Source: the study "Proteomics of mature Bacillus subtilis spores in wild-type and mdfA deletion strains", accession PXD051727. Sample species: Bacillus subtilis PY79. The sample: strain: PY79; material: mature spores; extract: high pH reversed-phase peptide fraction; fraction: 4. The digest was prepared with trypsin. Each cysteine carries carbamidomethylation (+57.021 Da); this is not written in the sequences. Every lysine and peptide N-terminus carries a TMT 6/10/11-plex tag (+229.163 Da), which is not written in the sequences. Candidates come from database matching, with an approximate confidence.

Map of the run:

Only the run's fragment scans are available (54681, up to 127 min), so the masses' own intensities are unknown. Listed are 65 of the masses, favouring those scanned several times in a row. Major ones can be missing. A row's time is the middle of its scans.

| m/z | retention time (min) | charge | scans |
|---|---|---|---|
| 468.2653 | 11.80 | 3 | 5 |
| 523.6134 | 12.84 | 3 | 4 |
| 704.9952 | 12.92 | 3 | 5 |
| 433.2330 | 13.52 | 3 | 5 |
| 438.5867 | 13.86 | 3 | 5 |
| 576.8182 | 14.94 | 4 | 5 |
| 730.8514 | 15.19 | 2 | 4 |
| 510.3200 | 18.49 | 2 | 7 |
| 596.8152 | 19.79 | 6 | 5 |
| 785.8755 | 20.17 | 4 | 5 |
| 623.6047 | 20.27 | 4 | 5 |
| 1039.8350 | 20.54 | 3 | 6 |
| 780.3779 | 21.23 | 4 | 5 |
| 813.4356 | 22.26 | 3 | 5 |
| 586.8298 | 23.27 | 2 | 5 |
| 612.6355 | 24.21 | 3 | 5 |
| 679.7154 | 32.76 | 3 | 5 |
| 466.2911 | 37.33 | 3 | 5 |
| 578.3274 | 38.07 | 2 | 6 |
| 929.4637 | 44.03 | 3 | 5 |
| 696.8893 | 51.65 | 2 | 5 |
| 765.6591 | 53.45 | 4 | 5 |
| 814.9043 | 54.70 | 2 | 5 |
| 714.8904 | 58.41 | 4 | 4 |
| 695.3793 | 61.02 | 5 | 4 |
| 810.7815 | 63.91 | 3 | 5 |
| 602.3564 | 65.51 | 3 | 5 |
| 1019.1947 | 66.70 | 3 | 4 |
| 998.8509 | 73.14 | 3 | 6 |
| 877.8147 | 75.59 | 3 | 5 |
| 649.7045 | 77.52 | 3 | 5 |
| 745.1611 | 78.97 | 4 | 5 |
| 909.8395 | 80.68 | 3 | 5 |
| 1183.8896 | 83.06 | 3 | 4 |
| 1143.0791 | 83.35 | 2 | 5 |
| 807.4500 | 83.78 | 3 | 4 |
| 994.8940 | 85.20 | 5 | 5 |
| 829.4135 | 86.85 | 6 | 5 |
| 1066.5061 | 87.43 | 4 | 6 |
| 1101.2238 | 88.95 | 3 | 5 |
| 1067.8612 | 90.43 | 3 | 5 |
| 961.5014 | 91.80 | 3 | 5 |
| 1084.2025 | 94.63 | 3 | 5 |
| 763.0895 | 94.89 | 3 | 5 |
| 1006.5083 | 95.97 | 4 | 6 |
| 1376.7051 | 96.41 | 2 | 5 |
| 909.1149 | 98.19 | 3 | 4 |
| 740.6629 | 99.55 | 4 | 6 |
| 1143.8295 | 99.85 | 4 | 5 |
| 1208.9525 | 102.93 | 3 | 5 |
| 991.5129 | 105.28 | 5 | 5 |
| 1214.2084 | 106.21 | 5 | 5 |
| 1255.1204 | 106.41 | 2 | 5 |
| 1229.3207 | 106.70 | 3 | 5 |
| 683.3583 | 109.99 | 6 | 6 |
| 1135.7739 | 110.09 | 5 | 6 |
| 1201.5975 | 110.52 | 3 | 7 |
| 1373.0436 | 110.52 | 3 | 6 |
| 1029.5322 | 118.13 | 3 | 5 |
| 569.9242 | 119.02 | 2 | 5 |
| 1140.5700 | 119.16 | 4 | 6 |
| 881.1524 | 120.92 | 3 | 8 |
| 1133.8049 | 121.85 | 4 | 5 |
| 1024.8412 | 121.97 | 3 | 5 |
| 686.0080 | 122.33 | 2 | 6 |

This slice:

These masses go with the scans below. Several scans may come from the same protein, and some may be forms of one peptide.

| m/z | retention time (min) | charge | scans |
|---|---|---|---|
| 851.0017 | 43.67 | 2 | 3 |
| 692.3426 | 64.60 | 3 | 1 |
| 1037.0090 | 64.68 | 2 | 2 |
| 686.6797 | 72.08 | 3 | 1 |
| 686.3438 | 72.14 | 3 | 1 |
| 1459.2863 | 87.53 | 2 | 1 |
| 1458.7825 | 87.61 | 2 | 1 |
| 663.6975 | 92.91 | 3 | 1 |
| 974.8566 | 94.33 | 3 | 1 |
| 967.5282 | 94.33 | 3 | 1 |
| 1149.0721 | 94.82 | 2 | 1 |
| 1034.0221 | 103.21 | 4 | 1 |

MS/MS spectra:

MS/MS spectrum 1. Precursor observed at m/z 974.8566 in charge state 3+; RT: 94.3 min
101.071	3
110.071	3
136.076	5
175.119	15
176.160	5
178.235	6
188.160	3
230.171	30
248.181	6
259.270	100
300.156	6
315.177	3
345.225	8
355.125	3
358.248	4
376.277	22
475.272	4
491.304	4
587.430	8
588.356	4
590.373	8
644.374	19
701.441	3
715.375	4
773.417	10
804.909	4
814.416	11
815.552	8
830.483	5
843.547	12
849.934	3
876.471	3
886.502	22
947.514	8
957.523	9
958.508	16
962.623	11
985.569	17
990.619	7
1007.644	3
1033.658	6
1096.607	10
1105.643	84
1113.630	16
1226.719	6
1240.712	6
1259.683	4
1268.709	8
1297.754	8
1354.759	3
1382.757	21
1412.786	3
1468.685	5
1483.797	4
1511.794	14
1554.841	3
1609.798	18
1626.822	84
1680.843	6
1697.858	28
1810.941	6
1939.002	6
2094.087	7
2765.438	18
Annotation: 136.08 -> Y immonium | 175.12 -> y1 | 230.17 -> intact tag | 475.27 -> b3 | 588.36 -> b4 | 701.44 -> b5 | 715.38 -> y7 | 830.48 -> b6 | 1939.00 -> y18
Peptide: SSAILEPGMVVTVEPGIYIPETGGVR + a sodium ion in place of a proton (+21.982 Da) (site open) (40%)

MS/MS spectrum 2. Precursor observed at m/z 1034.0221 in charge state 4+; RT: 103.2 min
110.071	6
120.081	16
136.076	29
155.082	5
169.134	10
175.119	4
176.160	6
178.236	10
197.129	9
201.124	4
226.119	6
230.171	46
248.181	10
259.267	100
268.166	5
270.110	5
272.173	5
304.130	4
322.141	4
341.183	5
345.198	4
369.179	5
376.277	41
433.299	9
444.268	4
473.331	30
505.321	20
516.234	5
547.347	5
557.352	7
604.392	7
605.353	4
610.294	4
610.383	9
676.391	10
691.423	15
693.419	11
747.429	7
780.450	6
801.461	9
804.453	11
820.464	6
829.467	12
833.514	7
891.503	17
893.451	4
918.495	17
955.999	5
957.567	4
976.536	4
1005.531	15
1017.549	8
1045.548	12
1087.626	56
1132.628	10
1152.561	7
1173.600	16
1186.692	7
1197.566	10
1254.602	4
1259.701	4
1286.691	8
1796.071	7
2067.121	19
Annotation: 120.08 -> F immonium | 136.08 -> Y immonium | 230.17 -> intact tag | 268.17 -> int PVA | 304.13 -> int TYG-H2O | 322.14 -> int TYG | 376.28 -> y1 | 505.32 -> y2 | 547.35 -> b3 | 604.39 -> y3 | 676.39 -> b4 | 691.42 -> y4 | 804.45 -> b5 | 820.46 -> y5 | 891.50 -> y6 | 918.50 -> b6 | 1005.53 -> b7 | 1087.63 -> y8 | 1152.56 -> b8 | 1186.69 -> y9
Peptide: LGFEQNSM(ox)TYGTYASYSAVISDAELVPVAESVEK picked at isotope +3 (90%)

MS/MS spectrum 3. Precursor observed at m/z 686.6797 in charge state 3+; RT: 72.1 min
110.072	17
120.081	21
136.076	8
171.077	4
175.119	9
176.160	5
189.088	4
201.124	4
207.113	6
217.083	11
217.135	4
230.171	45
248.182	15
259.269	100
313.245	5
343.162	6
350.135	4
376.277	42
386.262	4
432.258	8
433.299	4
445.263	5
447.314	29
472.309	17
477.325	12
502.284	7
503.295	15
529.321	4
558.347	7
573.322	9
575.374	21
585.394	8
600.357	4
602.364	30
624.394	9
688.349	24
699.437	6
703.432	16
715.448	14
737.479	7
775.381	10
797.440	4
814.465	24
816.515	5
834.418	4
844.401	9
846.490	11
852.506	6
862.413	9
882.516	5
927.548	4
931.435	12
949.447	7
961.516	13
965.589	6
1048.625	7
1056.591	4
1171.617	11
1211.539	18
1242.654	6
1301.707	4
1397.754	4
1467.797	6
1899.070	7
Annotation: 120.08 -> F immonium | 175.12 -> y1 | 230.17 -> intact tag | 350.14 -> int SFD | 432.26 -> y4 | 445.26 -> b2 | 502.28 -> b3 | 503.30 -> y5 | 573.32 -> b4 | 602.36 -> y6 | 688.35 -> b5 | 715.45 -> y7 | 775.38 -> b6 | 834.42 -> a7 | 844.40 -> b7-H2O | 846.49 -> y8 | 862.41 -> b7 | 931.44 -> b8-H2O | 949.45 -> b8 | 961.52 -> y9 | 1211.54 -> b10
Peptide: SQGADSSSFDMIVASGLR picked at isotope +1 (99%)

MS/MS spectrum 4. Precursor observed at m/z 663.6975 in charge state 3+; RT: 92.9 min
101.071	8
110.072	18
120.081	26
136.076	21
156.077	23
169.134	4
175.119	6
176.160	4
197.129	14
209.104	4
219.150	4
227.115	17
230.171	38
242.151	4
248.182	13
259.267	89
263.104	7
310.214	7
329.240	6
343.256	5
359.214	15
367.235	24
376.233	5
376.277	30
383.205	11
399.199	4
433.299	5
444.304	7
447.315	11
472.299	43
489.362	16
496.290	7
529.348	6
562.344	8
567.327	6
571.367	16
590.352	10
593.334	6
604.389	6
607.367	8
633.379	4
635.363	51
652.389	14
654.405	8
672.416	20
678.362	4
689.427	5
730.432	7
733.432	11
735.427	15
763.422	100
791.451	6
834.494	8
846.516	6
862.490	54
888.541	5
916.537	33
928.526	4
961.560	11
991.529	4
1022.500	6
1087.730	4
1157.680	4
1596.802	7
Annotation: 101.07 -> Q immonium | 110.07 -> H immonium | 120.08 -> F immonium | 136.08 -> Y immonium | 156.08 -> y1 | 209.10 -> y2-H2O | 227.12 -> y2 | 230.17 -> intact tag | 242.15 -> int ALG | 263.10 -> int FD | 359.21 -> b1 | 383.21 -> y4 | 444.30 -> a2 | 472.30 -> b2 | 496.29 -> y5 | 567.33 -> y6 | 607.37 -> a3 | 635.36 -> b3 | 678.36 -> y7-NH3 | 735.43 -> a4 | 763.42 -> b4 | 834.49 -> a5 | 862.49 -> b5 | 961.56 -> b6
Peptide: EIYQVVFDAQALGVAH (99%)

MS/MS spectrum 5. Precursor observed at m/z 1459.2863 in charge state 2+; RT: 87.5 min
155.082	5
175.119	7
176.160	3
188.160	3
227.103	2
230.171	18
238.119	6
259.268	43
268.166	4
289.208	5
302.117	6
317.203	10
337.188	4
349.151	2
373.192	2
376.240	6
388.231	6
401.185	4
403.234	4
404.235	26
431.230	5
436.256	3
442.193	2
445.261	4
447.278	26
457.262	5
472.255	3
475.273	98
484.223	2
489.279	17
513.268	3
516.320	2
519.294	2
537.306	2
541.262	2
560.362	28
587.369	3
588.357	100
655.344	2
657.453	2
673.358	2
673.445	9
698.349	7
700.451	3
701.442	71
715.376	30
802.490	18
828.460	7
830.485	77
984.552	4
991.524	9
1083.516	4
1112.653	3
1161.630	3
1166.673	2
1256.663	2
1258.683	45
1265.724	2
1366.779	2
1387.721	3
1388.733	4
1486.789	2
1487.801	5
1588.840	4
Annotation: 155.08 -> int PG | 175.12 -> y1 | 227.10 -> int EP | 230.17 -> intact tag | 268.17 -> int PGI | 289.21 -> a1 | 302.12 -> int PGM(ox) | 317.20 -> b1 | 376.24 -> a2 | 388.23 -> y4 | 401.19 -> int PGM(ox)V | 404.24 -> b2 | 431.23 -> int PGIY | 442.19 -> int PETGG | 447.28 -> a3 | 457.26 -> b3-H2O | 472.26 -> y5-NH3 | 475.27 -> b3 | 489.28 -> y5 | 541.26 -> int PETGGV | 560.36 -> a4 | 588.36 -> b4 | 673.45 -> a5 | 698.35 -> y7-NH3 | 701.44 -> b5 | 715.38 -> y7 | 802.49 -> a6 | 828.46 -> y8 | 830.49 -> b6 | 984.55 -> b8 | 991.52 -> y9 | 1161.63 -> y11 | 1166.67 -> b10-CH4SO | 1258.68 -> y12 | 1366.78 -> b12-CH4SO | 1387.72 -> y13 | 1388.73 -> y13 isotope | 1486.79 -> y14 | 1487.80 -> y14 isotope
Peptide: SSAILEPGM(ox)VVTVEPGIYIPETGGVR picked at isotope +1 (99%)

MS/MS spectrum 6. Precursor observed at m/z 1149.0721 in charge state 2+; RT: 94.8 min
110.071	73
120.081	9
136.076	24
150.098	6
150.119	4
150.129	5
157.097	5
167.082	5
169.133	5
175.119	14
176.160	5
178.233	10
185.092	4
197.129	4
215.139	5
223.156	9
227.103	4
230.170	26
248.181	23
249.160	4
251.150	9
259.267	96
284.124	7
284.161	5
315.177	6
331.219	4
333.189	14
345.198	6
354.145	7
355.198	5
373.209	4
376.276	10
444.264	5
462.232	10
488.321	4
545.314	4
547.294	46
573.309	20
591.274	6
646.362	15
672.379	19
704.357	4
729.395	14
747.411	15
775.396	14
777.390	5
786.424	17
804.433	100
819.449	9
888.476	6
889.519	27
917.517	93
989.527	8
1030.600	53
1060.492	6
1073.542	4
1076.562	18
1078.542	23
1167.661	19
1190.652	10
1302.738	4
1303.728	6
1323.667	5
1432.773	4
Annotation: none
Peptide: unassigned

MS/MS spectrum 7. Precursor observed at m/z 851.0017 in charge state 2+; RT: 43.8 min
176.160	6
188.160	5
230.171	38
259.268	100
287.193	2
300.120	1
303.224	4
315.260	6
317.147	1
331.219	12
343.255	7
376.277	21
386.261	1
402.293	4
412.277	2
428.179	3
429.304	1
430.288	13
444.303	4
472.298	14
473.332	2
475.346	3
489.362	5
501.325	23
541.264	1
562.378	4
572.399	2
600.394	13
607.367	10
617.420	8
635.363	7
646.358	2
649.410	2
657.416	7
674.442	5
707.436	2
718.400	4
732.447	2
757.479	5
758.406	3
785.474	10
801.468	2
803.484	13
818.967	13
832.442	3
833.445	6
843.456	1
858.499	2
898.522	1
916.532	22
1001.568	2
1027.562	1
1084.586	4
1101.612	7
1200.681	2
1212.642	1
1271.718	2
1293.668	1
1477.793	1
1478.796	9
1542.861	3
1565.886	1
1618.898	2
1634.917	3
Annotation: 230.17 -> intact tag | 300.12 -> int PSD | 303.22 -> a1 | 331.22 -> b1 | 376.28 -> y1 | 402.29 -> a2 | 412.28 -> b2-H2O | 428.18 -> int QPSD | 430.29 -> b2 | 473.33 -> a3 | 489.36 -> y2 | 501.33 -> b3 | 541.26 -> int PSDQL | 572.40 -> a4 | 600.39 -> b4 | 617.42 -> y3 | 657.42 -> b5 | 732.45 -> y4 | 757.48 -> a6 | 785.47 -> b6 | 801.47 -> y5-H2O | 898.52 -> y6-H2O | 916.53 -> y6 | 1027.56 -> y7-NH3 | 1084.59 -> b9 | 1101.61 -> y8 | 1200.68 -> y9 | 1212.64 -> b10 | 1271.72 -> y10
Peptide: TVAVGQPSDQLK (99%)
Apparently also in the isolation window: LEYM(ox)NPGSSVK, 2+, precursor 849.96. Ions: 472.30 -> b2 | 475.35 -> y2 | 562.38 -> y3 | 635.36 -> b3 | 649.41 -> y4 | 803.48 -> y6

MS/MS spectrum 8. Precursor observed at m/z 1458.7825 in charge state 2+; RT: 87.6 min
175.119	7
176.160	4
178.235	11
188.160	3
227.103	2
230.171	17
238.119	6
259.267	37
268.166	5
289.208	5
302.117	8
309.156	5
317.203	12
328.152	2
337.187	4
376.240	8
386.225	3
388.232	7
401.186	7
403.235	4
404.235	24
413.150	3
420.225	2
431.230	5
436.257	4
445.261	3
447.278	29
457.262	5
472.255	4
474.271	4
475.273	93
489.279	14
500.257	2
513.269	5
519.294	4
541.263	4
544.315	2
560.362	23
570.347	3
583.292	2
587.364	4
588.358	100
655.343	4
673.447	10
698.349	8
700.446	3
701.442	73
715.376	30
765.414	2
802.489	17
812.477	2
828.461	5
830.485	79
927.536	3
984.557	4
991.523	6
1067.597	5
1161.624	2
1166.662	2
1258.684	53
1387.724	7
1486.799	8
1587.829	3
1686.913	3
Annotation: 175.12 -> y1 | 227.10 -> int EP | 230.17 -> intact tag | 268.17 -> int PGI | 289.21 -> a1 | 302.12 -> int PGM(ox) | 317.20 -> b1 | 328.15 -> int PET | 376.24 -> a2 | 386.23 -> b2-H2O | 388.23 -> y4 | 401.19 -> int PGM(ox)V | 404.24 -> b2 | 431.23 -> int PGIY | 447.28 -> a3 | 457.26 -> b3-H2O | 472.26 -> y5-NH3 | 475.27 -> b3 | 489.28 -> y5 | 500.26 -> int PGM(ox)VV | 541.26 -> int PETGGV | 544.32 -> int PGIYI | 560.36 -> a4 | 570.35 -> b4-H2O | 588.36 -> b4 | 673.45 -> a5 | 698.35 -> y7-NH3 | 701.44 -> b5 | 715.38 -> y7 | 802.49 -> a6 | 812.48 -> b6-H2O | 828.46 -> y8 | 830.49 -> b6 | 927.54 -> b7 | 984.56 -> b8 | 991.52 -> y9 | 1067.60 -> b9-CH4SO | 1161.62 -> y11 | 1166.66 -> b10-CH4SO | 1258.68 -> y12 | 1387.72 -> y13 | 1486.80 -> y14 | 1587.83 -> y15 | 1686.91 -> y16
Peptide: SSAILEPGM(ox)VVTVEPGIYIPETGGVR (99%)

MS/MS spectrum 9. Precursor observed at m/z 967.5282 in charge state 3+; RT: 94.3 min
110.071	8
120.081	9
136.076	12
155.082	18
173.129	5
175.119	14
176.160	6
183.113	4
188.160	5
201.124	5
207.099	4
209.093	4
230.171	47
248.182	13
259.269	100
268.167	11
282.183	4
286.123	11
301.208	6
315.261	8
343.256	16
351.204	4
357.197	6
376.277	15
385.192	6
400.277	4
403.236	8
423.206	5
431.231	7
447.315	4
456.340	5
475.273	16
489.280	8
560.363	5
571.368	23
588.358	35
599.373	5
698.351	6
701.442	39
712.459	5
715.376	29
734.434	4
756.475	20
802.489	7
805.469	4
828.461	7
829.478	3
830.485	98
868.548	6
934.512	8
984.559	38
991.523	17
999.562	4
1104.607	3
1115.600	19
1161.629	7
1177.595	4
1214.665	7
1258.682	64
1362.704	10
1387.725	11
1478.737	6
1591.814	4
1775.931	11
Compared with scan 8, this peptide measures about 15.99 Da lighter. Shared peaks include scan 8's y1, y5, y7, y8, y9, y11, y12 and y13.
Annotation: 136.08 -> Y immonium | 155.08 -> int PG | 173.13 -> int VT-CO | 175.12 -> y1 | 183.11 -> int VT-H2O | 201.12 -> int VT | 230.17 -> intact tag | 268.17 -> int PGI | 286.12 -> int PGM | 385.19 -> int PGMV | 431.23 -> int MVVT | 475.27 -> b3 | 489.28 -> y5 | 560.36 -> a4 | 588.36 -> b4 | 698.35 -> y7-NH3 | 701.44 -> b5 | 715.38 -> y7 | 802.49 -> a6 | 828.46 -> y8 | 830.49 -> b6 | 984.56 -> b8 | 991.52 -> y9 | 1104.61 -> y10 | 1115.60 -> b9 | 1161.63 -> y11 | 1214.67 -> b10 | 1258.68 -> y12 | 1387.73 -> y13
Peptide: SSAILEPGMVVTVEPGIYIPETGGVR (99%)
Apparently also in the isolation window: LLDYAEAGDNIGALLR, 2+, precursor 967.03. Ions: 456.34 -> b2 | 571.37 -> b3 | 734.43 -> b4 | 756.48 -> y7 | 805.47 -> b5 | 934.51 -> b6 | 999.56 -> y10 | 1177.60 -> b9 | 1362.70 -> y13

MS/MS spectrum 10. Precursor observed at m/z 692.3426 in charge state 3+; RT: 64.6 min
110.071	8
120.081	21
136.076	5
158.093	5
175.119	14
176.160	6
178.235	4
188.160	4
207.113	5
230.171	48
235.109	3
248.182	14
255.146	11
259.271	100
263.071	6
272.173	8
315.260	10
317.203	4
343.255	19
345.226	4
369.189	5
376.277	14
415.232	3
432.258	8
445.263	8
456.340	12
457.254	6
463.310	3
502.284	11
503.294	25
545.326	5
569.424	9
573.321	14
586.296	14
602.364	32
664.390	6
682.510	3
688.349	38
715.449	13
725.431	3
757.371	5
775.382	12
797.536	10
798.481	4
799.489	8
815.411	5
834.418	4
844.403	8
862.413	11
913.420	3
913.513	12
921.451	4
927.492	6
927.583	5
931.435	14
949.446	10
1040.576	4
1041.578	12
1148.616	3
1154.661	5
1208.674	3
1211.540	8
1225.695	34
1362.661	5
Annotation: 120.08 -> F immonium | 158.09 -> y1-NH3 | 175.12 -> y1 | 230.17 -> intact tag | 317.20 -> b1 | 345.23 -> y3 | 415.23 -> y4-NH3 | 432.26 -> y4 | 445.26 -> b2 | 502.28 -> b3 | 503.29 -> y5 | 545.33 -> a4 | 573.32 -> b4 | 602.36 -> y6 | 688.35 -> b5 | 715.45 -> y7 | 757.37 -> b6-H2O | 775.38 -> b6 | 798.48 -> y8-CH4SO | 799.49 -> y8-CH4SO isotope | 834.42 -> a7 | 844.40 -> b7-H2O | 862.41 -> b7 | 913.51 -> y9-CH4SO | 921.45 -> a8 | 931.44 -> b8-H2O | 949.45 -> b8 | 1211.54 -> b10
Peptide: SQGADSSSFDM(ox)IVASGLR picked at isotope +2 (99%)

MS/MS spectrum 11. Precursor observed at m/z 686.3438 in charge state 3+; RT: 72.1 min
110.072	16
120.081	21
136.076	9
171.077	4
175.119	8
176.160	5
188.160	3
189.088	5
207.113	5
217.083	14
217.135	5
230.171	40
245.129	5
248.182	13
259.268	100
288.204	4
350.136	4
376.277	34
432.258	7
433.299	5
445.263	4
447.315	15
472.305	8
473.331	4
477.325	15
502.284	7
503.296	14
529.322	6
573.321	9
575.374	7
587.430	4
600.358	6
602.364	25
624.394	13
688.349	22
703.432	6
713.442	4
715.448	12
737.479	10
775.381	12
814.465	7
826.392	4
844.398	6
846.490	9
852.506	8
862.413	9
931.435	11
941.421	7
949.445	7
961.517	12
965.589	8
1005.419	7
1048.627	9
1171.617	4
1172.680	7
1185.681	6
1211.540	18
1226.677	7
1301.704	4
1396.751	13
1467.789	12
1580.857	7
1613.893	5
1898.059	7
Annotation: 120.08 -> F immonium | 175.12 -> y1 | 230.17 -> intact tag | 288.20 -> y2 | 350.14 -> int SFD | 432.26 -> y4 | 445.26 -> b2 | 502.28 -> b3 | 503.30 -> y5 | 573.32 -> b4 | 602.36 -> y6 | 688.35 -> b5 | 715.45 -> y7 | 775.38 -> b6 | 844.40 -> b7-H2O | 846.49 -> y8 | 862.41 -> b7 | 931.44 -> b8-H2O | 949.45 -> b8 | 961.52 -> y9 | 1211.54 -> b10
Peptide: SQGADSSSFDMIVASGLR (99%)

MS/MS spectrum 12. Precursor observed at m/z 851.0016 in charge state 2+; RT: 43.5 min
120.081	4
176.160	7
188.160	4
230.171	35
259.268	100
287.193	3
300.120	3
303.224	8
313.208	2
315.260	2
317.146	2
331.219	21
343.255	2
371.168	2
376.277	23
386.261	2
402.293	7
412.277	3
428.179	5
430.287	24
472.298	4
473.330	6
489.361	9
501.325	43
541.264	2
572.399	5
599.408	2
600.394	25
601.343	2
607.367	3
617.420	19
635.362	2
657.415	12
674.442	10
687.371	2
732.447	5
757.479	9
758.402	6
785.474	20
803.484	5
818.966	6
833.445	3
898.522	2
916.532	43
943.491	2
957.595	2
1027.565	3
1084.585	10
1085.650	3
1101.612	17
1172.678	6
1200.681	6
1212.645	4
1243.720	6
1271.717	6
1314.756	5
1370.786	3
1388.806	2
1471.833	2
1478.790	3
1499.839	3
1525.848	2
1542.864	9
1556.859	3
The same precursor as scan 7 and at about the same time. The peaks in common include that scan's y1, y2, y3, y4, y6, y8, y9 and y10.
Annotation: 230.17 -> intact tag | 300.12 -> int PSD | 303.22 -> a1 | 331.22 -> b1 | 376.28 -> y1 | 402.29 -> a2 | 412.28 -> b2-H2O | 428.18 -> int QPSD | 430.29 -> b2 | 473.33 -> a3 | 489.36 -> y2 | 501.33 -> b3 | 541.26 -> int PSDQL | 572.40 -> a4 | 599.41 -> y3-H2O | 600.39 -> b4 | 617.42 -> y3 | 657.42 -> b5 | 732.45 -> y4 | 757.48 -> a6 | 785.47 -> b6 | 898.52 -> y6-H2O | 916.53 -> y6 | 1027.57 -> y7-NH3 | 1084.59 -> b9 | 1101.61 -> y8 | 1200.68 -> y9 | 1212.65 -> b10 | 1271.72 -> y10 | 1370.79 -> y11
Peptide: TVAVGQPSDQLK (99%)

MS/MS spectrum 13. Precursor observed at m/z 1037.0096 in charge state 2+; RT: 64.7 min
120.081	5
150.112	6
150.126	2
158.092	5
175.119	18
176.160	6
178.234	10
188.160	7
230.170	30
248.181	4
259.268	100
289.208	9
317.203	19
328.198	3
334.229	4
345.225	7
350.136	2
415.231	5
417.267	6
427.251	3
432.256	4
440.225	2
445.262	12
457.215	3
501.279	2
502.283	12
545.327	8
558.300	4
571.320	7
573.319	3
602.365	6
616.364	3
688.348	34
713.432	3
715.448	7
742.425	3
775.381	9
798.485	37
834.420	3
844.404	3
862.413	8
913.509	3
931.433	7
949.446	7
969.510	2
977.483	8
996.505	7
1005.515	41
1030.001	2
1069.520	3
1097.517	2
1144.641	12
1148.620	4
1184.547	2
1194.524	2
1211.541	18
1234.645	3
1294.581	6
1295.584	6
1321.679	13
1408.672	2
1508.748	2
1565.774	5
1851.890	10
Relative to scan 11, the neutral mass is about 16.00 Da heavier. Shared peaks include that scan's b6, b7, b8, b10, y1, y4, y6 and y7.
Annotation: 120.08 -> F immonium | 158.09 -> y1-NH3 | 175.12 -> y1 | 230.17 -> intact tag | 289.21 -> a1 | 317.20 -> b1 | 328.20 -> y3-NH3 | 345.23 -> y3 | 350.14 -> int SFD | 415.23 -> y4-NH3 | 417.27 -> a2 | 427.25 -> b2-H2O | 432.26 -> y4 | 445.26 -> b2 | 502.28 -> b3 | 545.33 -> a4 | 573.32 -> b4 | 602.37 -> y6 | 688.35 -> b5 | 715.45 -> y7 | 775.38 -> b6 | 798.49 -> y8-CH4SO | 834.42 -> a7 | 844.40 -> b7-H2O | 862.41 -> b7 | 913.51 -> y9-CH4SO | 931.43 -> b8-H2O | 949.45 -> b8 | 1194.52 -> b10-NH3 | 1211.54 -> b10 | 1234.65 -> y12-CH4SO | 1294.58 -> b11-CH4SO | 1295.58 -> b11-CH4SO isotope | 1321.68 -> y13-CH4SO
Peptide: SQGADSSSFDM(ox)IVASGLR (99%)

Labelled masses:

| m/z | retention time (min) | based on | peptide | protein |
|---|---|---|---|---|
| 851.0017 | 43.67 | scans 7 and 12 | TVAVGQPSDQLK | yqhT |
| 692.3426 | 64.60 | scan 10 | SQGADSSSFDM(ox)IVASGLR picked at isotope +2 | yqhT |
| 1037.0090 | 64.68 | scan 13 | SQGADSSSFDM(ox)IVASGLR | yqhT |
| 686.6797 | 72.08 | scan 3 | SQGADSSSFDMIVASGLR picked at isotope +1 | yqhT |
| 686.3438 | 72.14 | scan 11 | SQGADSSSFDMIVASGLR | yqhT |
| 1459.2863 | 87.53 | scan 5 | SSAILEPGM(ox)VVTVEPGIYIPETGGVR picked at isotope +1 | yqhT |
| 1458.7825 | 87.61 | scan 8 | SSAILEPGM(ox)VVTVEPGIYIPETGGVR | yqhT |
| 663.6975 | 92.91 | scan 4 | EIYQVVFDAQALGVAH | yqhT |
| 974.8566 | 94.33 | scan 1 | SSAILEPGMVVTVEPGIYIPETGGVR + a sodium ion in place of a proton (+21.982 Da) (site open) (only a guess) | yqhT, if the peptide is right |
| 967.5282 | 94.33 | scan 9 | SSAILEPGMVVTVEPGIYIPETGGVR | yqhT |
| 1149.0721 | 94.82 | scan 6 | unlabelled | - |
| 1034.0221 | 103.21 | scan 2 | LGFEQNSM(ox)TYGTYASYSAVISDAELVPVAESVEK picked at isotope +3 | yqhT |

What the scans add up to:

- Scans 2, 3, 4, 5, 7, 8, 9, 10, 11, 12 and 13: 5 peptides of Uncharacterized peptidase YqhT (yqhT, P54518). These scans cover residues 90-123, 173-190, 227-254 and 303-328 of its 353 residues. Scan 1 may belong here too.